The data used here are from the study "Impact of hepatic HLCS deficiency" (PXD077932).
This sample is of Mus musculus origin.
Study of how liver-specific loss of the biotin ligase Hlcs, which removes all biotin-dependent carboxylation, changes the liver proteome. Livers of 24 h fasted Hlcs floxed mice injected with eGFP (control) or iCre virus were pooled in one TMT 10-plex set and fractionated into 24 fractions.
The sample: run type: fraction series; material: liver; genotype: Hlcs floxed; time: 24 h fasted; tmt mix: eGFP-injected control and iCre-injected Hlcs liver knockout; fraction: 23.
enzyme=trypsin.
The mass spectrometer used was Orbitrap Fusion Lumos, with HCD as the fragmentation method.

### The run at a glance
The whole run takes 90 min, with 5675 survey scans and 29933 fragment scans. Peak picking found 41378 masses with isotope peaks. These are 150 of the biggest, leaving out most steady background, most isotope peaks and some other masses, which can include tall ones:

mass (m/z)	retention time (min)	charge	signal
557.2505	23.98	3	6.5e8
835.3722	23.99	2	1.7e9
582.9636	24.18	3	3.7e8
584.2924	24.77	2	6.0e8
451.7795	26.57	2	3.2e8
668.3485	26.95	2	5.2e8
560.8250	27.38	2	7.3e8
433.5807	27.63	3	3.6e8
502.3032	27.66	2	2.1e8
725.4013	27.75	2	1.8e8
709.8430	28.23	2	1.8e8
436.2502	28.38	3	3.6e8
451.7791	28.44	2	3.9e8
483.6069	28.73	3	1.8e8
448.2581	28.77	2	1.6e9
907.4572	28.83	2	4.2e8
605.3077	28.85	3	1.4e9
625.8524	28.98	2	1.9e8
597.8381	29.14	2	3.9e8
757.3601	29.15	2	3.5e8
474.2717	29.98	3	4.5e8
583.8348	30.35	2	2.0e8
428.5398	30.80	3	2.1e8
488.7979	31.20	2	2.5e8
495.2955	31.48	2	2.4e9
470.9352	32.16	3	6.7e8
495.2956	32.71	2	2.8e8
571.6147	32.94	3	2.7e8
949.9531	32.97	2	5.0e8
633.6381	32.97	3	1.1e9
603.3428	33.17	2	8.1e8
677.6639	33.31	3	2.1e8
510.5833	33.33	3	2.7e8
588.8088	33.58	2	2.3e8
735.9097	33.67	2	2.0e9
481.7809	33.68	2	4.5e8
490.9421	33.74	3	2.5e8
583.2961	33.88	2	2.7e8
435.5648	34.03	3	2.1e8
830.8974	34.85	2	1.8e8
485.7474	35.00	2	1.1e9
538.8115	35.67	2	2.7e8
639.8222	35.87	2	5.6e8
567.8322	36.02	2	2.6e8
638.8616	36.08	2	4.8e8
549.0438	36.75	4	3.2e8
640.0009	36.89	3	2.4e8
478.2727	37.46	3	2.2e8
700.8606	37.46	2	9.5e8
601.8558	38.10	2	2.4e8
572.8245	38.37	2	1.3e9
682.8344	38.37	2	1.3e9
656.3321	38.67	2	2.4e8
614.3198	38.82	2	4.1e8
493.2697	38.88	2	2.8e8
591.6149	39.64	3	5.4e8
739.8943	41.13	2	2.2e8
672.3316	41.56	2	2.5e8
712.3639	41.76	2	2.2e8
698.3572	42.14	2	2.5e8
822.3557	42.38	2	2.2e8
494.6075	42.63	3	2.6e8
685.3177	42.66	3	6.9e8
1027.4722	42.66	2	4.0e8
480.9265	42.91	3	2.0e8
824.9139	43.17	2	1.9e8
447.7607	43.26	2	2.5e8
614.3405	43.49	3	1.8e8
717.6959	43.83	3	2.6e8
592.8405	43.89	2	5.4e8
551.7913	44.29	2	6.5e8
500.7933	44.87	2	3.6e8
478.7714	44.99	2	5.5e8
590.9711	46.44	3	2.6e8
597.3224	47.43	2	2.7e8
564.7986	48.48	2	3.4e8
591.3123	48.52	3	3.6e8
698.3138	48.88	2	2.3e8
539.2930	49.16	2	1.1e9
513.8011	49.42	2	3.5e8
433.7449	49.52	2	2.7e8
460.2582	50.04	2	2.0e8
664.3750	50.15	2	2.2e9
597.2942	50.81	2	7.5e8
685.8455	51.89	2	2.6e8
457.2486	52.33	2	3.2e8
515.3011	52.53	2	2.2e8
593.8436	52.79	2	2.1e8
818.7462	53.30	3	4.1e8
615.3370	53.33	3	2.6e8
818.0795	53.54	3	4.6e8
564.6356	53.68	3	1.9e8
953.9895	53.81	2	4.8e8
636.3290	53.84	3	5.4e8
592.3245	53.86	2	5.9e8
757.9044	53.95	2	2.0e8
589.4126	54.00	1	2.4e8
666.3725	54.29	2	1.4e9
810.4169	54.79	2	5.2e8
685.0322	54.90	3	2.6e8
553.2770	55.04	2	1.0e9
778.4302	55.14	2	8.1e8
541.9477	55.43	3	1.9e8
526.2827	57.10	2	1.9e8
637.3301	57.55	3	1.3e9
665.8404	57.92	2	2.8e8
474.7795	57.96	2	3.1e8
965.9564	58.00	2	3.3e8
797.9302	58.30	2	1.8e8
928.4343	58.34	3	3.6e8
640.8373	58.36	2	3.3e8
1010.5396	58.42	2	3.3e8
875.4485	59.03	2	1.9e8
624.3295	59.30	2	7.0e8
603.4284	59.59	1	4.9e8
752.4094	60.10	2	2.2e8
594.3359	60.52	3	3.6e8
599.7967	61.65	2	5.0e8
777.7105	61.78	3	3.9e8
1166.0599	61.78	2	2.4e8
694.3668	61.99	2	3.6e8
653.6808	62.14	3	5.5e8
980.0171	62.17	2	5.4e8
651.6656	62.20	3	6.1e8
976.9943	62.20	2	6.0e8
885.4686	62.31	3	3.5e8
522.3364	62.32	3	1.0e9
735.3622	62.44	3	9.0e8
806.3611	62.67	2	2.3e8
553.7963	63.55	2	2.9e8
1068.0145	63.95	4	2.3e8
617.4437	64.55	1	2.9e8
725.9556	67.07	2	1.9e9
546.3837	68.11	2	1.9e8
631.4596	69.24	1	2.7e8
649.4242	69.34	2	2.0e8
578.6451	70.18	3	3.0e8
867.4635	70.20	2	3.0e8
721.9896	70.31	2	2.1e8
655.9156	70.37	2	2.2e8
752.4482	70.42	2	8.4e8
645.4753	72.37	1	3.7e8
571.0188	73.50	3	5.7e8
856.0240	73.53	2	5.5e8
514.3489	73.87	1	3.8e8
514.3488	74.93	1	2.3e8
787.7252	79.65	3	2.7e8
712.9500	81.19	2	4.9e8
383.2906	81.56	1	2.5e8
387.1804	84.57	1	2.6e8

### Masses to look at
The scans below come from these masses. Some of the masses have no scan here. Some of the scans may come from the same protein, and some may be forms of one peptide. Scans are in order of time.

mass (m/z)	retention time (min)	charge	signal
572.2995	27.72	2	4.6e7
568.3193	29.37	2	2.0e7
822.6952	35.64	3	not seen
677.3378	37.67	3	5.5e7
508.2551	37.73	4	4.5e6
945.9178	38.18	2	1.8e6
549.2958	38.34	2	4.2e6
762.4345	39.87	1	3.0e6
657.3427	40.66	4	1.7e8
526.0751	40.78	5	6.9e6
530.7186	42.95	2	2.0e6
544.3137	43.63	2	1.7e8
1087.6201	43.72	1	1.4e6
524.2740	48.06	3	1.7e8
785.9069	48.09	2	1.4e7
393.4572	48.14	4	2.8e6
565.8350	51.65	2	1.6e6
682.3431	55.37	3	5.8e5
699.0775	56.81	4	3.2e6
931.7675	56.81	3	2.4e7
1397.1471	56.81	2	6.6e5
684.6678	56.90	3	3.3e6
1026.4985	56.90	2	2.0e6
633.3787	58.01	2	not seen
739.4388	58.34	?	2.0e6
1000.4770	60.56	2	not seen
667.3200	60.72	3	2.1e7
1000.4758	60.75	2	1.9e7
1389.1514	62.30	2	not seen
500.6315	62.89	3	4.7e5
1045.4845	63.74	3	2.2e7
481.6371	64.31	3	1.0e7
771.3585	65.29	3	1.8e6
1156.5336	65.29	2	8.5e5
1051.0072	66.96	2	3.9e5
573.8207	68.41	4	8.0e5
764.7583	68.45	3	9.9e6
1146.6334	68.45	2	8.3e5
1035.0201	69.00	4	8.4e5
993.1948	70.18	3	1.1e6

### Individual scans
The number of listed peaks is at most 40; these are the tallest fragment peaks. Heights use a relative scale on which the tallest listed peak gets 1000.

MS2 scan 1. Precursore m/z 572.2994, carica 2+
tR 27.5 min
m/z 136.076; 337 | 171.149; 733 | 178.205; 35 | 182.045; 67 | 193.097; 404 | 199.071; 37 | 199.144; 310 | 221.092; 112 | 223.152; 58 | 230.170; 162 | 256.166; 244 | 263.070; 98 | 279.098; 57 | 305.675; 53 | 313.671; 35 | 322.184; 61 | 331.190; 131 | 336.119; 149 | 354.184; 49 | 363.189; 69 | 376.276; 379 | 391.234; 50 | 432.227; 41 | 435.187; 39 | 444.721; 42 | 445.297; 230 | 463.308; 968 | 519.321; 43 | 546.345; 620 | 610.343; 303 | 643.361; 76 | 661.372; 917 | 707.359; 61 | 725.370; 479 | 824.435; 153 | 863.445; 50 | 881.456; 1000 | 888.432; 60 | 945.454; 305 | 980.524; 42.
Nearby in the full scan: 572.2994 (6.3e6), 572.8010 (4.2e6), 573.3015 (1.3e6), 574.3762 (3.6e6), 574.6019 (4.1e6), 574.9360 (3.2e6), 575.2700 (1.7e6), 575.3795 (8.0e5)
Putative peptide: VVGYDM(ox)SK(tmt) (confidence 99%)
Source protein: Sterol carrier protein 2 (Scp2, P32020)
What each peak is:
376.276  y1
463.308  y2
610.343  y3
725.370  y4
363.189  y4^2
888.432  y5
444.721  y5^2
945.454  y6
199.144  b2
256.166  b3
445.297  y2-H2O
546.345  y3-CH4SO
661.372  y4-CH4SO
707.359  y4-H2O
331.190  y4-CH4SO^2
354.184  y4-H2O^2
824.435  y5-CH4SO
881.456  y6-CH4SO
980.524  y7-CH4SO
171.149  a2
193.097  int GY-CO
221.092  int GY
263.070  int DM(ox)
279.098  int YD
336.119  int GYD
435.187  int VGYD
136.076  imm(Y)
230.170  cleaved tag

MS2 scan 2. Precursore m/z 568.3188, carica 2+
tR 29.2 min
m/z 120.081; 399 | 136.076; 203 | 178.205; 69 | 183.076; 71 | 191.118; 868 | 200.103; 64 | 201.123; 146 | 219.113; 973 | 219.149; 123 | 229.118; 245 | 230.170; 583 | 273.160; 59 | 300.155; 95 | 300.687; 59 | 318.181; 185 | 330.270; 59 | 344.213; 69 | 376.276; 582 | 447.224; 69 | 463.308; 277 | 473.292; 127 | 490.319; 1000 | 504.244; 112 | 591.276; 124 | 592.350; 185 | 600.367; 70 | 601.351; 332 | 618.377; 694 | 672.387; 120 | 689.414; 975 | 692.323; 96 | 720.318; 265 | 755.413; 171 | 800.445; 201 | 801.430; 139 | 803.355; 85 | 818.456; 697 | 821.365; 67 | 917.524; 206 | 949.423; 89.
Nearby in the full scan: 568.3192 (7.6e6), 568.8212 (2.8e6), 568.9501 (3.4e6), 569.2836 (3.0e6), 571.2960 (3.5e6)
Putative peptide: AFVEAQNK(tmt) (confidence 99%)
Source protein: Prolyl endopeptidase (Prep, Q9QUR6)
What each peak is:
376.276  y1
490.319  y2
618.377  y3
689.414  y4
818.456  y5
917.524  y6
219.113  b2
318.181  b3
447.224  b4
473.292  y2-NH3
600.367  y3-H2O
601.351  y3-NH3
672.387  y4-NH3
800.445  y5-H2O
801.430  y5-NH3
191.118  a2
200.103  int AQ
201.123  int VE-CO
229.118  int VE
300.155  int VEA
120.081  imm(F)
230.170  cleaved tag

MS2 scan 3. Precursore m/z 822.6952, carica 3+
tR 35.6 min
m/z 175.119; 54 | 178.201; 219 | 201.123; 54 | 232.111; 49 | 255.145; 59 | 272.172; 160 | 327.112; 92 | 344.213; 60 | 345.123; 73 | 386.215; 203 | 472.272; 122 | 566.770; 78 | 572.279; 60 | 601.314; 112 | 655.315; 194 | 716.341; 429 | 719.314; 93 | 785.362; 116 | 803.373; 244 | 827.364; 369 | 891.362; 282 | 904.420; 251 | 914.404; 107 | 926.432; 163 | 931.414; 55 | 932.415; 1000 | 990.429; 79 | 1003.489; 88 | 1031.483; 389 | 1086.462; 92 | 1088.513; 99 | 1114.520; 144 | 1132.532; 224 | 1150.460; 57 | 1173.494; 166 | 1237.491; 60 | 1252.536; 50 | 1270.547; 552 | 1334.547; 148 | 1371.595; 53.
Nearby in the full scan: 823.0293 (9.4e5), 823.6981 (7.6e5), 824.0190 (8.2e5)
Putative peptide: (tmt)-NQEDSEVTPSC(cam)VGDM(ox)ADNPR (confidence 99%)
Source protein: Septin-9 (Septin9, Q80UG5)
What each peak is:
175.119  y1
272.172  y2
386.215  y3
572.279  y5
719.314  y6
891.362  y8
990.429  y9
1150.460  y10
1237.491  y11
1334.547  y12
344.213  b1
472.272  b2
601.314  b3
716.341  b4
803.373  b5
932.415  b6
1031.483  b7
1132.532  b8
255.145  y2-NH3
655.315  y6-CH4SO
827.364  y8-CH4SO
926.432  y9-CH4SO
1086.462  y10-CH4SO
1173.494  y11-CH4SO
1270.547  y12-CH4SO
1371.595  y13-CH4SO
785.362  b5-H2O
914.404  b6-H2O
1114.520  b8-H2O
904.420  a6
1003.489  a7
201.123  int VT
327.112  int PSC(cam)-H2O
345.123  int PSC(cam)

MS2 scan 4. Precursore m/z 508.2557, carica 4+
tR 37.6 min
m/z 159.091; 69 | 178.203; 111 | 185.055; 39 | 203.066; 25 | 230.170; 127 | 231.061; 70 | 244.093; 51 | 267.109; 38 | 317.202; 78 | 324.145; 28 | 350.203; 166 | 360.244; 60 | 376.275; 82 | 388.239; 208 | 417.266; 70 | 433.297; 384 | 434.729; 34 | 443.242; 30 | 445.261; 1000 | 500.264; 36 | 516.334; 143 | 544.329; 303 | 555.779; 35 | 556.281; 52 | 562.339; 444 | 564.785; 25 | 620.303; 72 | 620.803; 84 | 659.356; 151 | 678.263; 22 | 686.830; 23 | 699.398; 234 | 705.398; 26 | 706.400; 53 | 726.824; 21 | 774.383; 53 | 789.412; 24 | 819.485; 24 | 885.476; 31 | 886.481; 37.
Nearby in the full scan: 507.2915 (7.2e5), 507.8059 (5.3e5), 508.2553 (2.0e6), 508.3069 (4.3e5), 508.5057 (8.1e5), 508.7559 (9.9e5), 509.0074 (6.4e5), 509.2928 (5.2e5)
Putative peptide: (tmt)-SAGVDDQENWHEGK(tmt) (confidence 99%)
Source protein: Cytosol aminopeptidase (Lap3, Q9CPY7)
What each peak is:
376.275  y1
433.297  y2
562.339  y3
699.398  y4
350.203  y4^2
885.476  y5
443.242  y5^2
500.264  y6^2
564.785  y7^2
317.202  b1
388.239  b2
445.261  b3
544.329  b4
659.356  b5
774.383  b6
434.729  y5-NH3^2
555.779  y7-H2O^2
620.303  y8-NH3^2
360.244  a2
417.266  a3
516.334  a4
203.066  int DD-CO
231.061  int DD
244.093  int DQ
267.109  int HE
324.145  int WH
159.091  imm(W)
230.170  cleaved tag
620.803  y8-NH3^2 isotope

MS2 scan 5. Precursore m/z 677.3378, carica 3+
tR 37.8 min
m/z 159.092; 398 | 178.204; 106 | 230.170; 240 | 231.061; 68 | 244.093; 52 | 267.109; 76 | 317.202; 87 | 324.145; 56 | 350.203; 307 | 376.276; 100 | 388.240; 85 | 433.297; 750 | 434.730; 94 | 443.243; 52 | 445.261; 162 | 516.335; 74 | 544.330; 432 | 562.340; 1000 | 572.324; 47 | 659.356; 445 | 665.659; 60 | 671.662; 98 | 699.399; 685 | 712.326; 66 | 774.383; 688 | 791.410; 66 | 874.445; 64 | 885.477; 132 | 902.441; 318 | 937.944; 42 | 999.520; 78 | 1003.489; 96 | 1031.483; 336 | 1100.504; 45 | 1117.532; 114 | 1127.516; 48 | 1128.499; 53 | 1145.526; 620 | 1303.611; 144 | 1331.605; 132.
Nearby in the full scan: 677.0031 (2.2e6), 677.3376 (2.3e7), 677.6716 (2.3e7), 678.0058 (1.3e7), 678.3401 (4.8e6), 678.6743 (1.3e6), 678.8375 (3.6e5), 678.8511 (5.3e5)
Same neutral mass as scan 4, in a different charge state and at about the same time. The peaks in common include that scan's b6, y1, y2, y3, y4, y4^2, y5 and y5^2.
Putative peptide: (tmt)-SAGVDDQENWHEGK(tmt) (confidence 99%)
Source protein: Cytosol aminopeptidase (Lap3, Q9CPY7)
What each peak is:
376.276  y1
433.297  y2
562.340  y3
699.399  y4
350.203  y4^2
885.477  y5
443.243  y5^2
999.520  y6
317.202  b1
388.240  b2
445.261  b3
544.330  b4
659.356  b5
774.383  b6
902.441  b7
1031.483  b8
1145.526  b9
1331.605  b10
434.730  y5-NH3^2
1127.516  b9-H2O
1128.499  b9-NH3
516.335  a4
874.445  a7
1003.489  a8
1117.532  a9
1303.611  a10
671.662  prec-NH3^3
231.061  int DD
244.093  int DQ
267.109  int HE
324.145  int WH
159.092  imm(W)
230.170  cleaved tag

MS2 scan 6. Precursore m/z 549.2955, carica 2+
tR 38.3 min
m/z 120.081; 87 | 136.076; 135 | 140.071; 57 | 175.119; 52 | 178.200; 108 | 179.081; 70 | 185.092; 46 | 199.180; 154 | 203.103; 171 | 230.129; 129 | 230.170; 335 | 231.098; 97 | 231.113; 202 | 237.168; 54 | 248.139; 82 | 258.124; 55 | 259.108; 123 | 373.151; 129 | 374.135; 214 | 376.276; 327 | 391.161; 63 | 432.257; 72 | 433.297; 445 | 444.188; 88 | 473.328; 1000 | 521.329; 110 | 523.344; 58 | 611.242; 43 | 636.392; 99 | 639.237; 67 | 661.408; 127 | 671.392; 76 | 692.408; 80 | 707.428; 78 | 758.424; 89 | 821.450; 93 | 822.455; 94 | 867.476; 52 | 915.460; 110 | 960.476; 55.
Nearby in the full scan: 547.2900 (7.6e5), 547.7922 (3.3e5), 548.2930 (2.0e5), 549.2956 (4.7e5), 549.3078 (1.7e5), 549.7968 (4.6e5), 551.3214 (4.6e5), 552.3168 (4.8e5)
Putative peptide: QFDAYPK(tmt) (confidence 99%)
Source protein: Endoplasmic reticulum-Golgi intermediate compartment protein 3 (Ergic3, Q9CQE7)
What each peak is:
376.276  y1
473.328  y2
636.392  y3
707.428  y4
822.455  y5
391.161  b3
258.124  b2-H2O
259.108  b2-NH3
373.151  b3-H2O
374.135  b3-NH3
444.188  b4-H2O
248.139  a2
120.081  imm(F)
136.076  imm(Y)
230.170  cleaved tag

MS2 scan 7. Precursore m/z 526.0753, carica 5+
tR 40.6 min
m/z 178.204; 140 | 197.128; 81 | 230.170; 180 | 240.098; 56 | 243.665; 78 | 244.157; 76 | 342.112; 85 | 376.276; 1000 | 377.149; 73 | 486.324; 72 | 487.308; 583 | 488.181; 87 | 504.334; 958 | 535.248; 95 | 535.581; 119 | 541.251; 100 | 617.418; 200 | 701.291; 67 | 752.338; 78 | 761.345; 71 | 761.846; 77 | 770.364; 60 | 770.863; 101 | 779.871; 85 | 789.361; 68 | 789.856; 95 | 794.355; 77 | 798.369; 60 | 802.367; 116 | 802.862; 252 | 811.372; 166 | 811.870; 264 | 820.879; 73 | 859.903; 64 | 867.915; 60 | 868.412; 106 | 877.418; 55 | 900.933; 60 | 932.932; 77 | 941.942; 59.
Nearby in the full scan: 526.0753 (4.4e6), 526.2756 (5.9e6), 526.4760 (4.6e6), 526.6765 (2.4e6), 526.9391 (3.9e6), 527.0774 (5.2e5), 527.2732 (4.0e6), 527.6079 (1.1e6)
Putative peptide: QTM(ox)QVDEHARPQTTLEQLQK(tmt) (confidence 60%); alternatively something unlisted (confidence 40%)
Source protein: 3-ketoacyl-CoA thiolase, mitochondrial (Acaa2, Q8BWT1), if the peptide is right
What each peak is:
376.276  y1
504.334  y2
617.418  y3
377.149  b3
486.324  y2-H2O
487.308  y2-NH3
244.157  y2-NH3^2
488.181  b4-NH3
701.291  b6-H2O
761.345  b13-NH3^2
811.372  b14-H2O^2
811.870  b14-NH3^2
867.915  b15-H2O^2
868.412  b15-NH3^2
932.932  b16-NH3^2
230.170  cleaved tag
761.846  b13-NH3^2 isotope

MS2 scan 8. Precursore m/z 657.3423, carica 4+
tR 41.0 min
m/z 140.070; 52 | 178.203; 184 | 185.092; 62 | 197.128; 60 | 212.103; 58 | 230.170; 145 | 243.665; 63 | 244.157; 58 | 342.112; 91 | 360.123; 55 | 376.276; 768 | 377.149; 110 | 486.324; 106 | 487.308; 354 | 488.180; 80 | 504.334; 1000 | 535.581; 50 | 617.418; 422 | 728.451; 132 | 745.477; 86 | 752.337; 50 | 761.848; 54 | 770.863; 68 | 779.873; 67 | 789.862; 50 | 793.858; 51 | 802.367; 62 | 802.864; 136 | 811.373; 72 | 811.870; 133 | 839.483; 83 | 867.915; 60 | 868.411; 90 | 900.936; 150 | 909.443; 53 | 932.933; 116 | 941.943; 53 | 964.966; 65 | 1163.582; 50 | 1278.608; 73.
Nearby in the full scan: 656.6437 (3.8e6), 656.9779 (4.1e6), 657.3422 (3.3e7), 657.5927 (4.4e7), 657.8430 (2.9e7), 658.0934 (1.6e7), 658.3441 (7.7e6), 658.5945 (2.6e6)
Putative peptide: QTM(ox)QVDEHARPQTTLEQLQK(tmt) (confidence 90%)
Source protein: 3-ketoacyl-CoA thiolase, mitochondrial (Acaa2, Q8BWT1)
What each peak is:
376.276  y1
504.334  y2
617.418  y3
745.477  y4
377.149  b3
486.324  y2-H2O
487.308  y2-NH3
244.157  y2-NH3^2
728.451  y4-NH3
212.103  b2-H2O
360.123  b3-NH3
488.180  b4-NH3
811.373  b14-H2O^2
811.870  b14-NH3^2
867.915  b15-H2O^2
868.411  b15-NH3^2
932.933  b16-NH3^2
230.170  cleaved tag

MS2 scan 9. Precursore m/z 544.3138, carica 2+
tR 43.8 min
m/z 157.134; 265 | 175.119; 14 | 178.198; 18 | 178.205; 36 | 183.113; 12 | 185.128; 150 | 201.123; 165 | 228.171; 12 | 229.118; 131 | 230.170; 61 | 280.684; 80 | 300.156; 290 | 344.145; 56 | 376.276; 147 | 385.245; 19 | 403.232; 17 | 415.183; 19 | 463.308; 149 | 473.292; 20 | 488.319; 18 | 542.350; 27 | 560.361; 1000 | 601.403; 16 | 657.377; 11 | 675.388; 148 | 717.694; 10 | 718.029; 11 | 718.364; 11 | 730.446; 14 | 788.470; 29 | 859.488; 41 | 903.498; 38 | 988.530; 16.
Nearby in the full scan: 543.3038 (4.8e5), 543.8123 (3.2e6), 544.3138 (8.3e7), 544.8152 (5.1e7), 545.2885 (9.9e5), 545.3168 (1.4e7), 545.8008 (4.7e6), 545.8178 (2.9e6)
Putative peptide: ALDLDPSK(tmt) (confidence 99%)
Source protein: 3-ketoacyl-CoA thiolase, mitochondrial (Acaa2, Q8BWT1)
What each peak is:
376.276  y1
463.308  y2
560.361  y3
675.388  y4
788.470  y5
903.498  y6
185.128  b2
300.156  b3
542.350  y3-H2O
657.377  y4-H2O
157.134  a2
201.123  int LD-CO
229.118  int LD
344.145  int DLD
230.170  cleaved tag

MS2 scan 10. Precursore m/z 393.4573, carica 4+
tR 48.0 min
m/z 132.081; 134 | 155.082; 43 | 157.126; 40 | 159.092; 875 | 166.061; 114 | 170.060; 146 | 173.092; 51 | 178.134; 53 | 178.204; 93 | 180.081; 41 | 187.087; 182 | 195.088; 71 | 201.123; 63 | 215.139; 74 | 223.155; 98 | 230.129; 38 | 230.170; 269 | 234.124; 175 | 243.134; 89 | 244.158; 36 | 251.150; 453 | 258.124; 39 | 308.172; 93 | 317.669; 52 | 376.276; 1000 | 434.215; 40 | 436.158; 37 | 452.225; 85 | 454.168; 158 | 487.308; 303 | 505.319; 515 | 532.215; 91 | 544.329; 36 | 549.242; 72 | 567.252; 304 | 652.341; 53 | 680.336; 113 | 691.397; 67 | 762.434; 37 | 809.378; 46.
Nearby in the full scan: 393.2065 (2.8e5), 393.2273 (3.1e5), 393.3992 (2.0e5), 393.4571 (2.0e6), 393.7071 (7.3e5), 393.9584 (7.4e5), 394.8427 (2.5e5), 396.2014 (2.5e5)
Putative peptide: LHGSGDLEAWEK(tmt) (confidence 99%)
Source protein: Cytosol aminopeptidase (Lap3, Q9CPY7)
What each peak is:
376.276  y1
505.319  y2
691.397  y3
762.434  y4
251.150  b2
308.172  b3
452.225  b5
567.252  b6
680.336  b7
809.378  b8
487.308  y2-H2O
244.158  y2-H2O^2
434.215  b5-H2O
549.242  b6-H2O
223.155  a2
652.341  a7
195.088  int HG
215.139  int LE-CO
230.129  int AW-CO
243.134  int LE
258.124  int AW
159.092  imm(W)
230.170  cleaved tag

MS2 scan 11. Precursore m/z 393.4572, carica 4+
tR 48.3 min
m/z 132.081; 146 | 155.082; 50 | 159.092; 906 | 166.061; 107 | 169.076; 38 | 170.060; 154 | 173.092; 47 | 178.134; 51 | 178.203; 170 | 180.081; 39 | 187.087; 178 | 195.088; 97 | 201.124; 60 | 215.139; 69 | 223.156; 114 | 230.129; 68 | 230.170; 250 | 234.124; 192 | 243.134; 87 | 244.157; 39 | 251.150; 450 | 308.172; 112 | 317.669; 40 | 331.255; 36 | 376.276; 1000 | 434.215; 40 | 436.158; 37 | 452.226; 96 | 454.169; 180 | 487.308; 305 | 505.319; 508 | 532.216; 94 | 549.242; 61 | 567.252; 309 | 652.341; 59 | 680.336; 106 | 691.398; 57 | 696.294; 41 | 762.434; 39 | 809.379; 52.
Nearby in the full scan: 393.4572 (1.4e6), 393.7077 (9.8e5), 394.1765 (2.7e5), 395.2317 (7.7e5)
Same precursor as scan 10 and at about the same time. The peaks in common include that scan's b5, b6, b7, b8, y1, y2, y3 and y4.
Putative peptide: LHGSGDLEAWEK(tmt) (confidence 99%)
Source protein: Cytosol aminopeptidase (Lap3, Q9CPY7)
What each peak is:
376.276  y1
505.319  y2
691.398  y3
762.434  y4
251.150  b2
308.172  b3
452.226  b5
567.252  b6
680.336  b7
809.379  b8
487.308  y2-H2O
244.157  y2-H2O^2
434.215  b5-H2O
549.242  b6-H2O
223.156  a2
652.341  a7
195.088  int HG
215.139  int LE-CO
243.134  int LE
159.092  imm(W)
230.170  cleaved tag

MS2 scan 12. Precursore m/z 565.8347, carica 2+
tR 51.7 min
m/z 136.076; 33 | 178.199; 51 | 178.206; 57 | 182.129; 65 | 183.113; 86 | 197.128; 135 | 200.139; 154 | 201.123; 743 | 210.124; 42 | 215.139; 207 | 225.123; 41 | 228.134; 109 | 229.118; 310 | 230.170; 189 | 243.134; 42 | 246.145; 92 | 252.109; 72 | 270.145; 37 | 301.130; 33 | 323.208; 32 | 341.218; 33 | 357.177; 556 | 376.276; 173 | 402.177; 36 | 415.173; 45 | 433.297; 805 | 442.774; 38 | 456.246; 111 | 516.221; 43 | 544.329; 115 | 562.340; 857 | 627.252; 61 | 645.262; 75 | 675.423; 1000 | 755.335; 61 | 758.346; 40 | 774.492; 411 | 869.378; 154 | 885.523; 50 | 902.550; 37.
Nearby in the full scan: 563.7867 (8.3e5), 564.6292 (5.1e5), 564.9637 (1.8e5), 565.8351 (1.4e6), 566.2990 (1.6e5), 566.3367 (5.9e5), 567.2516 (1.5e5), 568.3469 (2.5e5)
Putative peptide: DIQVLEGK(tmt) (confidence 99%)
Source protein: NudC domain-containing protein 1 (Nudcd1, Q6PIP5)
What each peak is:
376.276  y1
433.297  y2
562.340  y3
675.423  y4
774.492  y5
902.550  y6
229.118  b2
357.177  b3
456.246  b4
544.329  y3-H2O
885.523  y6-NH3
442.774  y6-H2O^2
201.123  a2
200.139  int QV-CO
215.139  int LE-CO
225.123  int LE-H2O
228.134  int QV
243.134  int LE
341.218  int IQV
230.170  cleaved tag

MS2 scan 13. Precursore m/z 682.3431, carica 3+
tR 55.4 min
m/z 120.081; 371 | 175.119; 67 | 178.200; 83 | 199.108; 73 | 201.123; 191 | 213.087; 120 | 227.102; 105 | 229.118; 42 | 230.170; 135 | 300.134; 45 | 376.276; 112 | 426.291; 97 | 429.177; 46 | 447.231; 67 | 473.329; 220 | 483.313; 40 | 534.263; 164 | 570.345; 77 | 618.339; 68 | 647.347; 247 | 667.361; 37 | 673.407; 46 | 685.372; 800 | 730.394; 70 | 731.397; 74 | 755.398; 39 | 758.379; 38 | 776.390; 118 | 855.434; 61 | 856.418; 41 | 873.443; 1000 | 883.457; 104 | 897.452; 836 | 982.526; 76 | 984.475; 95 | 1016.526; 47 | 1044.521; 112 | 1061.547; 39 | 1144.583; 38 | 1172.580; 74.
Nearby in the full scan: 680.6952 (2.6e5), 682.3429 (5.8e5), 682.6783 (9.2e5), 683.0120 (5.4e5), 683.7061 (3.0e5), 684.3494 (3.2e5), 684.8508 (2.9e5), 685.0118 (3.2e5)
Putative peptide: (tmt)-PVGSDPDFQPELSGAGSR (confidence 99%)
Source protein: Thioredoxin-like protein 1 (Txnl1, Q8CDN6)
What each peak is:
175.119  y1
447.231  y5
534.263  y6
647.347  y7
776.390  y8
873.443  y9
426.291  b2
483.313  b3
570.345  b4
685.372  b5
897.452  b7
1044.521  b8
1172.580  b9
758.379  y8-H2O
855.434  y9-H2O
856.418  y9-NH3
984.475  y10-NH3
667.361  b5-H2O
1016.526  a8
1144.583  a9
199.108  int PE-CO
201.123  int LS
213.087  int DP
227.102  int PE
120.081  imm(F)
230.170  cleaved tag

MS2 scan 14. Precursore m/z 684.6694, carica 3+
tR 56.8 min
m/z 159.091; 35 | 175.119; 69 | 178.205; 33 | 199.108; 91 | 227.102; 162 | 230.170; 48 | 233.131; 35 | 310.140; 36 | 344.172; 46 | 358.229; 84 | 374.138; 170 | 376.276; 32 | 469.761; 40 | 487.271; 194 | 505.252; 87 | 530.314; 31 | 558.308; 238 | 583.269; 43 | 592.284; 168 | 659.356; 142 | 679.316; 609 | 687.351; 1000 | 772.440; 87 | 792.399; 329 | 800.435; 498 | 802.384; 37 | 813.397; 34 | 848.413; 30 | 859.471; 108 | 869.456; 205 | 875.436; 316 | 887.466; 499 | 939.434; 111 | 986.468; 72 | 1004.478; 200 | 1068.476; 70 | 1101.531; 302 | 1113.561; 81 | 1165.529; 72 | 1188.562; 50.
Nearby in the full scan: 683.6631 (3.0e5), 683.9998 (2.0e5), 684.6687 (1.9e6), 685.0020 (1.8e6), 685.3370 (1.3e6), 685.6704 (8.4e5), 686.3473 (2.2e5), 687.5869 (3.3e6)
Putative peptide: (tmt)-QEAELSPEM(ox)ISSGSWR (confidence 99%)
Source protein: Phenylalanine--tRNA ligase alpha subunit (Farsa, Q8C0C7)
What each peak is:
175.119  y1
505.252  y4
592.284  y5
679.316  y6
792.399  y7
939.434  y8
1068.476  y9
1165.529  y10
583.269  y10^2
358.229  b1
487.271  b2
558.308  b3
687.351  b4
800.435  b5
887.466  b6
1113.561  b8
344.172  y2-NH3
875.436  y8-CH4SO
1004.478  y9-CH4SO
1101.531  y10-CH4SO
1188.562  y11-CH4SO
869.456  b6-H2O
530.314  a3
659.356  a4
772.440  a5
859.471  a6
199.108  int PE-CO
227.102  int PE
374.138  int PEM(ox)
159.091  imm(W)
230.170  cleaved tag

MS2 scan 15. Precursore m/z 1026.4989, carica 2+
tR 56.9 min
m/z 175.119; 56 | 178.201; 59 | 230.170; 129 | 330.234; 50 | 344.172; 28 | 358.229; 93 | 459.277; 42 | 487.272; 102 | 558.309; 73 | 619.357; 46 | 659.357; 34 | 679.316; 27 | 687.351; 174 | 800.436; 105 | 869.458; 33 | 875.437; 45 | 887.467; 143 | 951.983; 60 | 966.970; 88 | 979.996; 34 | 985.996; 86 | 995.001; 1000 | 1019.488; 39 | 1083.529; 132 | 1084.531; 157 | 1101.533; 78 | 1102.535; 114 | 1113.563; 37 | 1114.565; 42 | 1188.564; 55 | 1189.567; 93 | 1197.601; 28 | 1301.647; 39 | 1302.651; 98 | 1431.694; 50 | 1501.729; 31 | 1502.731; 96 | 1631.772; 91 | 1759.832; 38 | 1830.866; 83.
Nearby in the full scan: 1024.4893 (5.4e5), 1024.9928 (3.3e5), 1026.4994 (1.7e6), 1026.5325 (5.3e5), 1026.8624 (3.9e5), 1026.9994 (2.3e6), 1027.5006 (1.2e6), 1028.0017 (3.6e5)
Same neutral mass as scan 14, in a different charge state and at about the same time. Shared peaks include scan 14's b2, b3, b4, b5, b6, b8, y1 and y6.
Putative peptide: (tmt)-QEAELSPEM(ox)ISSGSWR (confidence 99%)
Source protein: Phenylalanine--tRNA ligase alpha subunit (Farsa, Q8C0C7)
What each peak is:
175.119  y1
679.316  y6
358.229  b1
487.272  b2
558.309  b3
687.351  b4
800.436  b5
887.467  b6
1113.563  b8
344.172  y2-NH3
875.437  y8-CH4SO
1101.533  y10-CH4SO
1188.564  y11-CH4SO
1301.647  y12-CH4SO
1501.729  y14-CH4SO
869.458  b6-H2O
330.234  a1
459.277  a2
659.357  a4
230.170  cleaved tag
1114.565  b8 isotope

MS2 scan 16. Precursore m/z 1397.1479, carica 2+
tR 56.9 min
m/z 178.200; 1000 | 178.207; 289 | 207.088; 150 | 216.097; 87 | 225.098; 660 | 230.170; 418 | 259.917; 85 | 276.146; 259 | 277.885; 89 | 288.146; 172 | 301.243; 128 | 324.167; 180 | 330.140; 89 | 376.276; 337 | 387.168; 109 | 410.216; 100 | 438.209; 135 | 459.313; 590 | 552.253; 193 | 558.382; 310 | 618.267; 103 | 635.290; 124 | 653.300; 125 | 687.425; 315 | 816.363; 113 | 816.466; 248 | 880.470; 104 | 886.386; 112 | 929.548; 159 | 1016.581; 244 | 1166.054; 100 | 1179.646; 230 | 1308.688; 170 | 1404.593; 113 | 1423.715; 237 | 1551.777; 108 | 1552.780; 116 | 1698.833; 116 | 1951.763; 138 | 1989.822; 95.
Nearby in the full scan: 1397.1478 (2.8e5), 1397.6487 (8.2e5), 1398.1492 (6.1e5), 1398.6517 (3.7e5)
Putative peptide: HSVNNTYSQFQDEYSLEEVM(ox)K(tmt) (confidence 90%)
Source protein: Sterol carrier protein 2 (Scp2, P32020)
What each peak is:
376.276  y1
880.470  y5
225.098  b2
324.167  b3
438.209  b4
552.253  b5
653.300  b6
816.363  b7
459.313  y2-CH4SO
558.382  y3-CH4SO
687.425  y4-CH4SO
816.466  y5-CH4SO
929.548  y6-CH4SO
1016.581  y7-CH4SO
1179.646  y8-CH4SO
1308.688  y9-CH4SO
1423.715  y10-CH4SO
1551.777  y11-CH4SO
1698.833  y12-CH4SO
207.088  b2-H2O
635.290  b6-H2O
1404.593  b12-NH3
410.216  a4
330.140  int NNT
230.170  cleaved tag
1552.780  y11-CH4SO isotope

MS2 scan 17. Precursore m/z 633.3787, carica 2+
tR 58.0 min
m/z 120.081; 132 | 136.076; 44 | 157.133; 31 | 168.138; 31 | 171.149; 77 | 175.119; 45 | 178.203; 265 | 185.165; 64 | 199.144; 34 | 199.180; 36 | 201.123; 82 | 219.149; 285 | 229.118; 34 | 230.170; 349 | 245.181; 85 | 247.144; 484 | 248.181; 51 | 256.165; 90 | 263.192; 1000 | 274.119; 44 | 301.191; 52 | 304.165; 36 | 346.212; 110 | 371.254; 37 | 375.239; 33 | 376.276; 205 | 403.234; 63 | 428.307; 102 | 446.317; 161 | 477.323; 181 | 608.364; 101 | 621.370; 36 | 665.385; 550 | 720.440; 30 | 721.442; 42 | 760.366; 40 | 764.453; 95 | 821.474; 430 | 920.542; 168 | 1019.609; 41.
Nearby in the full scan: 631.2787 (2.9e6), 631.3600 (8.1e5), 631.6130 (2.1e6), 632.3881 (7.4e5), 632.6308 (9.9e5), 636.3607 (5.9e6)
Putative peptide: VFVVGVGMTK(tmt) (confidence 99%)
Source protein: Sterol carrier protein 2 (Scp2, P32020)
What each peak is:
376.276  y1
477.323  y2
608.364  y3
665.385  y4
764.453  y5
821.474  y6
920.542  y7
1019.609  y8
247.144  b2
346.212  b3
219.149  a2
171.149  int VV-CO
199.144  int VV
256.165  int VVG
403.234  int FVVG
120.081  imm(F)
230.170  cleaved tag

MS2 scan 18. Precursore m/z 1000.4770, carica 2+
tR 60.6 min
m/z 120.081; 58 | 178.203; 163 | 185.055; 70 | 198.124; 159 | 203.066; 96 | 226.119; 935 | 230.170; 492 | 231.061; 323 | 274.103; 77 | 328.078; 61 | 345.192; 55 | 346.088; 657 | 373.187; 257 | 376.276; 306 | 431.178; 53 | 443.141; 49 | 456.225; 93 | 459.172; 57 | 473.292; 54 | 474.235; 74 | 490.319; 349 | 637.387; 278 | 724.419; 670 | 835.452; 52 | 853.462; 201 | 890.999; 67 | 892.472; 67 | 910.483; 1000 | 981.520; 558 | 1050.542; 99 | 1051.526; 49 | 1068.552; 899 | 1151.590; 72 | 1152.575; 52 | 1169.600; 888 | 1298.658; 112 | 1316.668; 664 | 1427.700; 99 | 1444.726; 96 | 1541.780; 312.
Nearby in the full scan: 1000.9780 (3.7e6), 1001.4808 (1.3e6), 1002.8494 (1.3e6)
Putative peptide: DDDLPQFTSAGESFNK(tmt) (confidence 99%)
Source protein: Cytosol aminopeptidase (Lap3, Q9CPY7)
What each peak is:
376.276  y1
490.319  y2
637.387  y3
724.419  y4
853.462  y5
910.483  y6
981.520  y7
1068.552  y8
1169.600  y9
1316.668  y10
1444.726  y11
1541.780  y12
231.061  b2
346.088  b3
459.172  b4
473.292  y2-NH3
835.452  y5-H2O
892.472  y6-H2O
1050.542  y8-H2O
1051.526  y8-NH3
1151.590  y9-H2O
1152.575  y9-NH3
1298.658  y10-H2O
1427.700  y11-NH3
328.078  b3-H2O
203.066  a2
431.178  a4
198.124  int PQ-CO
226.119  int PQ
274.103  int GES
373.187  int PQF
474.235  int PQFT
120.081  imm(F)
230.170  cleaved tag

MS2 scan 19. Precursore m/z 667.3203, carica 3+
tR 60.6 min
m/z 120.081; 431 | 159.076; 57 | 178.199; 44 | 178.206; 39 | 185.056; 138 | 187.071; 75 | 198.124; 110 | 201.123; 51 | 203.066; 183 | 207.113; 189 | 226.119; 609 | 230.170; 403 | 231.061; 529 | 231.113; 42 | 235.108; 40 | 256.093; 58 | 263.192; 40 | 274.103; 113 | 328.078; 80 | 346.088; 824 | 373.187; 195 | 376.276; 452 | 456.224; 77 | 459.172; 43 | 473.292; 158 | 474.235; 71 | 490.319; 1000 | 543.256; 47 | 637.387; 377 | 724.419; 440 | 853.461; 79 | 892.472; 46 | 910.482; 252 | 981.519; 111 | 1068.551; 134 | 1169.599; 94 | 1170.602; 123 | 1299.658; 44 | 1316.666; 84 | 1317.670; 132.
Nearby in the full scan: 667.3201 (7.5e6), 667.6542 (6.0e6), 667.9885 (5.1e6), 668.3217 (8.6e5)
Same neutral mass as scan 18, in a different charge state and at about the same time. Shared peaks include scan 18's y3, y4, y5, y6, y7, y8, y9 and y10.
Putative peptide: DDDLPQFTSAGESFNK(tmt) (confidence 99%)
Source protein: Cytosol aminopeptidase (Lap3, Q9CPY7)
What each peak is:
376.276  y1
490.319  y2
637.387  y3
724.419  y4
853.461  y5
910.482  y6
981.519  y7
1068.551  y8
1169.599  y9
1316.666  y10
231.061  b2
346.088  b3
459.172  b4
473.292  y2-NH3
892.472  y6-H2O
328.078  b3-H2O
203.066  a2
159.076  int SA
187.071  int GE
198.124  int PQ-CO
207.113  int SF-CO
226.119  int PQ
235.108  int SF
256.093  int GES-H2O
274.103  int GES
373.187  int PQF
474.235  int PQFT
120.081  imm(F)
230.170  cleaved tag
1170.602  y9 isotope
1317.670  y10 isotope

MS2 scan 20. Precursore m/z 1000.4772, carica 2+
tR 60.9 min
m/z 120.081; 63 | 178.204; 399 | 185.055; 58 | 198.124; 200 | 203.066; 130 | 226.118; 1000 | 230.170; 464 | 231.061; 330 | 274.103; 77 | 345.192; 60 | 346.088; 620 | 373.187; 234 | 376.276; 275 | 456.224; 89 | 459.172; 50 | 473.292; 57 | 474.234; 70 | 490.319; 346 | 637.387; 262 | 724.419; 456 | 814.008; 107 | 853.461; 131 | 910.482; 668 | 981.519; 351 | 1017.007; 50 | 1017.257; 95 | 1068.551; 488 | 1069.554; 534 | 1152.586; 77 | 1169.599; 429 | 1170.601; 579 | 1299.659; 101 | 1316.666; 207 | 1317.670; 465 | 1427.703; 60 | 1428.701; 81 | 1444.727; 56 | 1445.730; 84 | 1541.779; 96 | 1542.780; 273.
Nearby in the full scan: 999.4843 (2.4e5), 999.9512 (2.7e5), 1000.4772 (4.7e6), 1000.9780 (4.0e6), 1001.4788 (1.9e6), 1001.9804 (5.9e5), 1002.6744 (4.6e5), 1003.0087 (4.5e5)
The same precursor as scan 18 and at about the same time. The peaks in common include scan 18's y5, y6, y7, y8, y9, y10, y11 and y12.
Putative peptide: DDDLPQFTSAGESFNK(tmt) (confidence 99%)
Source protein: Cytosol aminopeptidase (Lap3, Q9CPY7)
What each peak is:
376.276  y1
490.319  y2
637.387  y3
724.419  y4
853.461  y5
910.482  y6
981.519  y7
1068.551  y8
1169.599  y9
1316.666  y10
1444.727  y11
1541.779  y12
231.061  b2
346.088  b3
459.172  b4
473.292  y2-NH3
1427.703  y11-NH3
203.066  a2
198.124  int PQ-CO
226.118  int PQ
274.103  int GES
373.187  int PQF
474.234  int PQFT
120.081  imm(F)
230.170  cleaved tag
1069.554  y8 isotope
1170.601  y9 isotope
1428.701  y11-NH3 isotope
1445.730  y11 isotope

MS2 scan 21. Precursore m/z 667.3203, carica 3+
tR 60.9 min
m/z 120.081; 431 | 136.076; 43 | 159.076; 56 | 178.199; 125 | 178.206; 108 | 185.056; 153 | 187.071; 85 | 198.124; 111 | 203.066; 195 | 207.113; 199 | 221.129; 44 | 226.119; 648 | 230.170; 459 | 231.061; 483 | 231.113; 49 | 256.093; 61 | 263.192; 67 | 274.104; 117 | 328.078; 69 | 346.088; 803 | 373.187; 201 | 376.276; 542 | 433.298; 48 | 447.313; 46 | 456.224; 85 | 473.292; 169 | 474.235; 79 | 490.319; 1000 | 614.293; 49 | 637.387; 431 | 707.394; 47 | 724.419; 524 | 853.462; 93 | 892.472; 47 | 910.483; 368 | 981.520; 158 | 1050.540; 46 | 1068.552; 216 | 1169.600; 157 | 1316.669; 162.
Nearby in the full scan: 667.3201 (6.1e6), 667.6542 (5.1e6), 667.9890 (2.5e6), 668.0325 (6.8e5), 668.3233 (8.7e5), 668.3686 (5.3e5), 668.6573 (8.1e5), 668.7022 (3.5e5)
The same precursor as scan 19 and at about the same time. Shared peaks include that scan's y3, y4, y5, y6, y7, y8, y9 and y10.
Putative peptide: DDDLPQFTSAGESFNK(tmt) (confidence 99%)
Source protein: Cytosol aminopeptidase (Lap3, Q9CPY7)
What each peak is:
376.276  y1
490.319  y2
637.387  y3
724.419  y4
853.462  y5
910.483  y6
981.520  y7
1068.552  y8
1169.600  y9
1316.669  y10
231.061  b2
346.088  b3
473.292  y2-NH3
707.394  y4-NH3
892.472  y6-H2O
1050.540  y8-H2O
328.078  b3-H2O
203.066  a2
159.076  int SA
187.071  int GE
198.124  int PQ-CO
226.119  int PQ
256.093  int GES-H2O
274.104  int GES
373.187  int PQF
474.235  int PQFT
120.081  imm(F)
230.170  cleaved tag

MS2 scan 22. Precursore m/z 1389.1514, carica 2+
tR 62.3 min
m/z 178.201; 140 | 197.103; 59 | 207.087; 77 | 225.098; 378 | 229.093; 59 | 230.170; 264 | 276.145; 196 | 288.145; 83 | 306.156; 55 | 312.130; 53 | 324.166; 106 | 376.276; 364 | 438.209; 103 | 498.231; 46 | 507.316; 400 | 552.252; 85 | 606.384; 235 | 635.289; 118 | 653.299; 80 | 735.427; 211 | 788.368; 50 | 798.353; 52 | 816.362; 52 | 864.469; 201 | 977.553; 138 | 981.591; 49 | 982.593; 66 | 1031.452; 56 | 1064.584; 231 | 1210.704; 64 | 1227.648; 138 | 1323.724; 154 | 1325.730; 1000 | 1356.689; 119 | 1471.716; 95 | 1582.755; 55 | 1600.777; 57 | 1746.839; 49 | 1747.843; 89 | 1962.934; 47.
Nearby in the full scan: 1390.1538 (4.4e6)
Against scan 16, the neutral mass is about 15.99 Da lighter. Shared peaks include scan 16's b2, b3, b4, b5, b6, b7 and y1. Moved by the same mass: scan 16's y5 to 864.469.
Putative peptide: HSVNNTYSQFQDEYSLEEVMK(tmt) (confidence 99%)
Source protein: Sterol carrier protein 2 (Scp2, P32020)
What each peak is:
376.276  y1
507.316  y2
606.384  y3
735.427  y4
864.469  y5
977.553  y6
1064.584  y7
1227.648  y8
1356.689  y9
1471.716  y10
1746.839  y12
225.098  b2
324.166  b3
438.209  b4
552.252  b5
653.299  b6
816.362  b7
1031.452  b9
1582.755  y11-NH3
207.087  b2-H2O
306.156  b3-H2O
635.289  b6-H2O
798.353  b7-H2O
197.103  a2
788.368  a7
229.093  int NN
230.170  cleaved tag
1747.843  y12 isotope

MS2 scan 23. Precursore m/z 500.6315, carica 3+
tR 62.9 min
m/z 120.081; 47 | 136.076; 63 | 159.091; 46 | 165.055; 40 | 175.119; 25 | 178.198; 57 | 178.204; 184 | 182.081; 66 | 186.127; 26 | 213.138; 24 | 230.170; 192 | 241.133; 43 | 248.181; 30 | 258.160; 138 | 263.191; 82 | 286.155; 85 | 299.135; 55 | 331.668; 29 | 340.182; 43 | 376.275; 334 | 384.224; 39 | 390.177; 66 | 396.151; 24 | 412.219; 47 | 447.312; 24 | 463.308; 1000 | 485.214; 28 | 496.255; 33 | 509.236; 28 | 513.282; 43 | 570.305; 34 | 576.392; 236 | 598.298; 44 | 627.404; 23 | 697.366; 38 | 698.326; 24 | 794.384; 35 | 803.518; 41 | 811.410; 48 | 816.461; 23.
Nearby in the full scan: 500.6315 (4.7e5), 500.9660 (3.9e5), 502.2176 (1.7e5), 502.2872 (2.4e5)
Putative peptide: WVINPSGGLISK(tmt) (confidence 99%)
Source protein: Sterol carrier protein 2 (Scp2, P32020)
What each peak is:
376.275  y1
463.308  y2
576.392  y3
803.518  y6
286.155  b2
513.282  b4
697.366  b6
811.410  b8
496.255  b4-NH3
794.384  b8-NH3
258.160  a2
299.135  int NPS
412.219  int INPS
159.091  imm(W)
230.170  cleaved tag

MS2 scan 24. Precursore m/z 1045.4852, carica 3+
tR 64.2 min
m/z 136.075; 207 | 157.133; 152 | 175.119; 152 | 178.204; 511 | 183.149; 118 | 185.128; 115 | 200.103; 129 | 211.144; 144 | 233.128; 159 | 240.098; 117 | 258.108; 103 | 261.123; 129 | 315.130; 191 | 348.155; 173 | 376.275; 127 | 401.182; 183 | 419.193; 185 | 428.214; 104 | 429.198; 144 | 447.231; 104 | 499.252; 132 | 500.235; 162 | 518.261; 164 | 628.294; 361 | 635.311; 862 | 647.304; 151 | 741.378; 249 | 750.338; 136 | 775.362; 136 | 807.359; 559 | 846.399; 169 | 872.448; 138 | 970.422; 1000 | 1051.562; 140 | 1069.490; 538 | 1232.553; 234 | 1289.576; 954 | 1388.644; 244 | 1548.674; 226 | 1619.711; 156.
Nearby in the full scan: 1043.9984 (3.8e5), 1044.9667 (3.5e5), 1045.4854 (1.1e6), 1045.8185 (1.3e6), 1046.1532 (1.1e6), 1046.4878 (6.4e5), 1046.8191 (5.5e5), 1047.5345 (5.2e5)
Putative peptide: ALEDAQIPYSAVEQAC(cam)VGYVYGDSTSGQR (confidence 99%)
Source protein: Sterol carrier protein 2 (Scp2, P32020)
What each peak is:
175.119  y1
447.231  y4
635.311  y6
750.338  y7
807.359  y8
970.422  y9
1069.490  y10
1232.553  y11
1289.576  y12
1388.644  y13
1548.674  y14
1619.711  y15
185.128  b2
429.198  b4
500.235  b5
628.294  b6
741.378  b7
157.133  a2
183.149  int IP-CO
200.103  int AQ
211.144  int IP
233.128  int PY-CO
240.098  int EQ-H2O
258.108  int EQ
261.123  int PY
315.130  int DAQ
348.155  int PYS
419.193  int PYSA
428.214  int DAQI
518.261  int PYSAV
647.304  int PYSAVE
136.075  imm(Y)

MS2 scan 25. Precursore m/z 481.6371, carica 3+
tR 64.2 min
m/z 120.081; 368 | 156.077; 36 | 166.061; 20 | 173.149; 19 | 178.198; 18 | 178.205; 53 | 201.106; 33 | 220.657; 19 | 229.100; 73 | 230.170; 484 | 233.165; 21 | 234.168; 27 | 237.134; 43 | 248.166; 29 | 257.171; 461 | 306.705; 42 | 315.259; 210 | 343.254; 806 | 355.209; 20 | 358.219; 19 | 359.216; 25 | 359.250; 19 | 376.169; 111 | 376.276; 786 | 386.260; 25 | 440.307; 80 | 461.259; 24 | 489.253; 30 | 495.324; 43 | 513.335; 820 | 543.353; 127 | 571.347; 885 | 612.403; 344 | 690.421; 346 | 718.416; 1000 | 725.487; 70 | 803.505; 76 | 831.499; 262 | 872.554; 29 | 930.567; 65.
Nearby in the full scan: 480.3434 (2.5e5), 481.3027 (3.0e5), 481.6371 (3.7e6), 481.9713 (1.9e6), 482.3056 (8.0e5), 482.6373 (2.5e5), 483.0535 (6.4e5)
Putative peptide: (tmt)-IPMFIVHK(tmt) (confidence 99%)
Source protein: Prolyl endopeptidase (Prep, Q9QUR6)
What each peak is:
376.276  y1
513.335  y2
257.171  y2^2
612.403  y3
306.705  y3^2
725.487  y4
872.554  y5
343.254  b1
440.307  b2
571.347  b3
718.416  b4
831.499  b5
930.567  b6
359.250  y1-NH3
495.324  y2-H2O
315.259  a1
543.353  a3
690.421  a4
803.505  a5
201.106  int PM-CO
229.100  int PM
237.134  int VH
376.169  int PMF
489.253  int PMFI
120.081  imm(F)
230.170  cleaved tag

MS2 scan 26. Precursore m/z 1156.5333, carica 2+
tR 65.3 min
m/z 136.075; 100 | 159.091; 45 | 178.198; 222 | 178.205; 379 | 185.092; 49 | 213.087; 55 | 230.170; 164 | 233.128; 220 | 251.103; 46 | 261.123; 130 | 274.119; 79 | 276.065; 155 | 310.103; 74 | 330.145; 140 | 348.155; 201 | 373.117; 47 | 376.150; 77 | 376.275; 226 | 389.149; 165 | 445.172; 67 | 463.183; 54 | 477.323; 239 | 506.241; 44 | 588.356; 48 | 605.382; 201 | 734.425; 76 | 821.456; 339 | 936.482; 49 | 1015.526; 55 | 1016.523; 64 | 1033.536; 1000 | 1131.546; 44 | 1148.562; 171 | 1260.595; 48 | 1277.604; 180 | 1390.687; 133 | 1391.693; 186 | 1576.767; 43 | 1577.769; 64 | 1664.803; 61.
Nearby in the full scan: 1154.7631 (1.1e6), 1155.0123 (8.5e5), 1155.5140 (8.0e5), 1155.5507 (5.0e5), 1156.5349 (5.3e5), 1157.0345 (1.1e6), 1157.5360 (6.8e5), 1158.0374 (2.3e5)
Putative peptide: IC(cam)DPYSWLEDPDSEQTK(tmt) (confidence 99%)
Source protein: Prolyl endopeptidase (Prep, Q9QUR6)
What each peak is:
376.275  y1
477.323  y2
605.382  y3
734.425  y4
821.456  y5
936.482  y6
1033.536  y7
1148.562  y8
1277.604  y9
1390.687  y10
1576.767  y11
274.119  b2
389.149  b3
588.356  y3-NH3
1015.526  y7-H2O
1131.546  y8-NH3
185.092  int DP-CO
213.087  int DP
233.128  int PY-CO
251.103  int YS
261.123  int PY
276.065  int C(cam)D
330.145  int PYS-H2O
348.155  int PYS
373.117  int C(cam)DP
376.150  int DPY
463.183  int DPYS
136.075  imm(Y)
159.091  imm(W)
230.170  cleaved tag
1016.523  y7-H2O isotope
1391.693  y10 isotope
1577.769  y11 isotope

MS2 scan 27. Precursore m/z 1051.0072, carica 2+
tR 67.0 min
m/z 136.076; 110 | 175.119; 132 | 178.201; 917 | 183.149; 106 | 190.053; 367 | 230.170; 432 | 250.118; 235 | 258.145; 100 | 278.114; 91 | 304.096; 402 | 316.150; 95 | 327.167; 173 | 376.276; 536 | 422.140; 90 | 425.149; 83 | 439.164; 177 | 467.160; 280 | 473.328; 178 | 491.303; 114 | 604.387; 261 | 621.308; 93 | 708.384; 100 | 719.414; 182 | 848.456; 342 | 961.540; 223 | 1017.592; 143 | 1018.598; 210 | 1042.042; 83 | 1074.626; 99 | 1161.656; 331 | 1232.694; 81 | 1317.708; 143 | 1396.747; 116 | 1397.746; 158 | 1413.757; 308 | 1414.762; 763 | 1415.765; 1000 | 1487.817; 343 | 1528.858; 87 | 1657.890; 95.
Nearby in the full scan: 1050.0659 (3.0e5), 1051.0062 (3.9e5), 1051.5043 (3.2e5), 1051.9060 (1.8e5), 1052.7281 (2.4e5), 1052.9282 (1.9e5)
Putative peptide: (ac)-M(ox)NYM(ox)PGTASLIEDIDK(tmt) (confidence 99%)
Source protein: U6 snRNA-associated Sm-like protein LSm1 (Lsm1, Q8VC85)
What each peak is:
376.276  y1
491.303  y2
604.387  y3
719.414  y4
848.456  y5
961.540  y6
1074.626  y7
1161.656  y8
1232.694  y9
1487.817  y12
190.053  b1
304.096  b2
467.160  b3
439.164  a3
327.167  int PGTA
425.149  int NYM(ox)
136.076  imm(Y)
230.170  cleaved tag

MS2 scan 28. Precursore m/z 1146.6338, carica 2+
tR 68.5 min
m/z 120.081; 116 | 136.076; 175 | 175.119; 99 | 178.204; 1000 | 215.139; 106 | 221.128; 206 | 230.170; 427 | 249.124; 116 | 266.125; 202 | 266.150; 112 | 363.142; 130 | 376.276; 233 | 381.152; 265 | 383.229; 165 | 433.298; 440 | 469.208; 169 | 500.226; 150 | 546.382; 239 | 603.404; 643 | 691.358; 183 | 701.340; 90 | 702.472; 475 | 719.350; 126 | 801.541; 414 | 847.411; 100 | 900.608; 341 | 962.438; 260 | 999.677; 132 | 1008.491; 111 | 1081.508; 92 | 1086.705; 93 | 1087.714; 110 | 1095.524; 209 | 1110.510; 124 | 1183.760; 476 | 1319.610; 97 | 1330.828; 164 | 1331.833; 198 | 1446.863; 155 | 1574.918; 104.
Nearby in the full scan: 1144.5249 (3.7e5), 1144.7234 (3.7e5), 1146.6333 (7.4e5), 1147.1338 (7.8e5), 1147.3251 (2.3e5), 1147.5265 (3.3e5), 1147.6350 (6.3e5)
Putative peptide: TFYGLHQDFPSVVVVGLGK(tmt) (confidence 99%)
Source protein: Cytosol aminopeptidase (Lap3, Q9CPY7)
What each peak is:
376.276  y1
433.298  y2
546.382  y3
603.404  y4
702.472  y5
801.541  y6
900.608  y7
999.677  y8
1086.705  y9
1183.760  y10
1330.828  y11
249.124  b2
469.208  b4
719.350  b6
847.411  b7
962.438  b8
701.340  b6-H2O
221.128  a2
691.358  a6
266.125  int HQ
381.152  int HQD
383.229  int PSVV
120.081  imm(F)
136.076  imm(Y)
230.170  cleaved tag
1087.714  y9 isotope
1331.833  y11 isotope

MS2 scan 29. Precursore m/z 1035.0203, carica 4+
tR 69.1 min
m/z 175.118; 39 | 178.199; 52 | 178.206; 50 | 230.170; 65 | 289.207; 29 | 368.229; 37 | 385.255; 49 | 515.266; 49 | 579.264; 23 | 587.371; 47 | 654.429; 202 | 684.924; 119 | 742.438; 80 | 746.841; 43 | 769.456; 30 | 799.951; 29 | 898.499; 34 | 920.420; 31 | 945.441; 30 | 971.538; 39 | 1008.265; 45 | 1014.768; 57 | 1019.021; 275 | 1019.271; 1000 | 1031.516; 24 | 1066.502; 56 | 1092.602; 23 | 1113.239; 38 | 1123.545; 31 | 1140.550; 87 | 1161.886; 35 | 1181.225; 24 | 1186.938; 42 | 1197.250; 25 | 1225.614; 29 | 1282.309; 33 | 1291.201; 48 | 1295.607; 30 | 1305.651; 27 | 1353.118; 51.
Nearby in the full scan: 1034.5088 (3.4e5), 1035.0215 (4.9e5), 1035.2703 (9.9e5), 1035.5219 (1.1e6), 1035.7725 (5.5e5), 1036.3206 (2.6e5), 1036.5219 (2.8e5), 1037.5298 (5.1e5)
Putative peptide: (tmt)-SM(ox)DFEEAERSEPTQALELTEDDIK(tmt)EDGIVPLR (confidence 90%)
Source protein: Thioredoxin-like protein 1 (Txnl1, Q8CDN6)
What each peak is:
175.118  y1
385.255  y3
654.429  y6
769.456  y7
898.499  y8
684.924  y10^2
742.438  y11^2
799.951  y12^2
971.538  y15^2
1092.602  y17^2
1291.201  y21^2
1186.938  y29^3
579.264  b3
1123.545  b25^3
1161.886  b26^3
368.229  y3-NH3
515.266  b3-CH4SO
920.420  b6-CH4SO
289.207  a1
1019.021  prec-CH4SO^4
230.170  cleaved tag
1019.271  prec-CH4SO^4 isotope

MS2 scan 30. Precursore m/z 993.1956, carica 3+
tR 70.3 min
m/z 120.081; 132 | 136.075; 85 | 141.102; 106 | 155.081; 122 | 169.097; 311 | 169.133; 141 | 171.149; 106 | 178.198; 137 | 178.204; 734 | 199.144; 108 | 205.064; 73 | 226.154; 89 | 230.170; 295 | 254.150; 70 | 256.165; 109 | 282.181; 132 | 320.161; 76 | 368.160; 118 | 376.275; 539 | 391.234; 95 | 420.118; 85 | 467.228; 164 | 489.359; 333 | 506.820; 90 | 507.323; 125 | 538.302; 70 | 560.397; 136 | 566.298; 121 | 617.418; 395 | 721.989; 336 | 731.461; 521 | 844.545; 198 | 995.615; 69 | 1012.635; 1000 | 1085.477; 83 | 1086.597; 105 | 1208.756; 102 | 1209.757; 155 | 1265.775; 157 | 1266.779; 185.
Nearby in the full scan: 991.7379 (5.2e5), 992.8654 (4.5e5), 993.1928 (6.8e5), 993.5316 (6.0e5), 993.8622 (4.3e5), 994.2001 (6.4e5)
Putative peptide: VVGYFVSGC(cam)DPTIM(ox)GIGPVPAINGALK(tmt) (confidence 85%); alternatively something unlisted (confidence 15%)
Source protein: 3-ketoacyl-CoA thiolase, mitochondrial (Acaa2, Q8BWT1)
What each peak is:
376.275  y1
489.359  y2
560.397  y3
617.418  y4
731.461  y5
844.545  y6
1012.635  y8
506.820  y8^2
1208.756  y10
1265.775  y11
199.144  b2
256.165  b3
566.298  b5
995.615  y8-NH3
171.149  a2
538.302  a5
141.102  int PA-CO
155.081  int GP
169.097  int PA
205.064  int M(ox)G
254.150  int GPV
282.181  int PAI
320.161  int VGY
368.160  int GYF
420.118  int SGC(cam)D
467.228  int VGYF
120.081  imm(F)
136.075  imm(Y)
230.170  cleaved tag
1266.779  y11 isotope

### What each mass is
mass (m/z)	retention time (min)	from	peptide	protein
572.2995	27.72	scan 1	VVGYDM(ox)SK(tmt)	Scp2
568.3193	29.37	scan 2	AFVEAQNK(tmt)	Prep
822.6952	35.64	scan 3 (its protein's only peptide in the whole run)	(tmt)-NQEDSEVTPSC(cam)VGDM(ox)ADNPR	Septin9 (rests on one peptide)
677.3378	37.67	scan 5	(tmt)-SAGVDDQENWHEGK(tmt)	Lap3
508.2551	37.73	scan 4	(tmt)-SAGVDDQENWHEGK(tmt)	Lap3
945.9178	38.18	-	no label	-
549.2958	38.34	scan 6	QFDAYPK(tmt)	Ergic3
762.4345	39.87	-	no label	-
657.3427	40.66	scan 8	QTM(ox)QVDEHARPQTTLEQLQK(tmt)	Acaa2
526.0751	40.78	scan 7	QTM(ox)QVDEHARPQTTLEQLQK(tmt) (uncertain)	Acaa2, if the peptide is right
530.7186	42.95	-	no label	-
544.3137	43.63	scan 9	ALDLDPSK(tmt)	Acaa2
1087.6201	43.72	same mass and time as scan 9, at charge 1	ALDLDPSK(tmt)	Acaa2
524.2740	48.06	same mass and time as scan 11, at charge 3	LHGSGDLEAWEK(tmt)	Lap3
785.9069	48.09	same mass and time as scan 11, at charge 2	LHGSGDLEAWEK(tmt)	Lap3
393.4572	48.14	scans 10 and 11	LHGSGDLEAWEK(tmt)	Lap3
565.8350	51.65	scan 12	DIQVLEGK(tmt)	Nudcd1
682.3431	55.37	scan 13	(tmt)-PVGSDPDFQPELSGAGSR	Txnl1
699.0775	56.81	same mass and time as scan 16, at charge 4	HSVNNTYSQFQDEYSLEEVM(ox)K(tmt)	Scp2
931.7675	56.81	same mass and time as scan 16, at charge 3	HSVNNTYSQFQDEYSLEEVM(ox)K(tmt)	Scp2
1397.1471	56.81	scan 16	HSVNNTYSQFQDEYSLEEVM(ox)K(tmt)	Scp2
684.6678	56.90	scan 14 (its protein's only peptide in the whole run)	(tmt)-QEAELSPEM(ox)ISSGSWR	Farsa (rests on one peptide)
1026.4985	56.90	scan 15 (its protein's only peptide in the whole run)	(tmt)-QEAELSPEM(ox)ISSGSWR	Farsa (rests on one peptide)
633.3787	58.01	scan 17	VFVVGVGMTK(tmt)	Scp2
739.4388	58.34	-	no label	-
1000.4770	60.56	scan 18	DDDLPQFTSAGESFNK(tmt)	Lap3
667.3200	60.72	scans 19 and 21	DDDLPQFTSAGESFNK(tmt)	Lap3
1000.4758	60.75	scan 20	DDDLPQFTSAGESFNK(tmt)	Lap3
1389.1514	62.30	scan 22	HSVNNTYSQFQDEYSLEEVMK(tmt)	Scp2
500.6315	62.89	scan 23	WVINPSGGLISK(tmt)	Scp2
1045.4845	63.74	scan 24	ALEDAQIPYSAVEQAC(cam)VGYVYGDSTSGQR	Scp2
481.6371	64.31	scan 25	(tmt)-IPMFIVHK(tmt)	Prep
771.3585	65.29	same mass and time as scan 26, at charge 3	IC(cam)DPYSWLEDPDSEQTK(tmt)	Prep
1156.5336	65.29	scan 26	IC(cam)DPYSWLEDPDSEQTK(tmt)	Prep
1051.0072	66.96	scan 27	(ac)-M(ox)NYM(ox)PGTASLIEDIDK(tmt)	Lsm1
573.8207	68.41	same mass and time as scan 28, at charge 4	TFYGLHQDFPSVVVVGLGK(tmt)	Lap3
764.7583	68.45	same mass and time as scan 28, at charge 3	TFYGLHQDFPSVVVVGLGK(tmt)	Lap3
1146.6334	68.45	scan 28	TFYGLHQDFPSVVVVGLGK(tmt)	Lap3
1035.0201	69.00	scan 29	(tmt)-SM(ox)DFEEAERSEPTQALELTEDDIK(tmt)EDGIVPLR	Txnl1
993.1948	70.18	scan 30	VVGYFVSGC(cam)DPTIM(ox)GIGPVPAINGALK(tmt)	Acaa2

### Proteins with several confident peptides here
- Scans 1, 16, 17, 22, 23 and 24: 5 peptides of Sterol carrier protein 2 (Scp2, P32020). These scans cover residues 14-23, 46-74, 191-211, 275-282 and 342-353 of its 547 residues.
- Scans 2, 25 and 26: 3 peptides of Prolyl endopeptidase (Prep, Q9QUR6). These scans cover residues 24-48 and 450-457 of its 710 residues.
- Scans 4, 5, 10, 11, 18, 19, 20, 21 and 28: 4 peptides of Cytosol aminopeptidase (Lap3, Q9CPY7). These scans cover residues 46-61, 85-103, 105-118 and 177-188 of its 519 residues.
- Scans 8, 9 and 30: 3 peptides of 3-ketoacyl-CoA thiolase, mitochondrial (Acaa2, Q8BWT1). These scans cover residues 215-234, 279-305 and 333-340 of its 397 residues. Scan 7 may belong here too.
- Scans 13 and 29: 2 peptides of Thioredoxin-like protein 1 (Txnl1, Q8CDN6). These scans cover residues 6-23 and 203-234 of its 289 residues.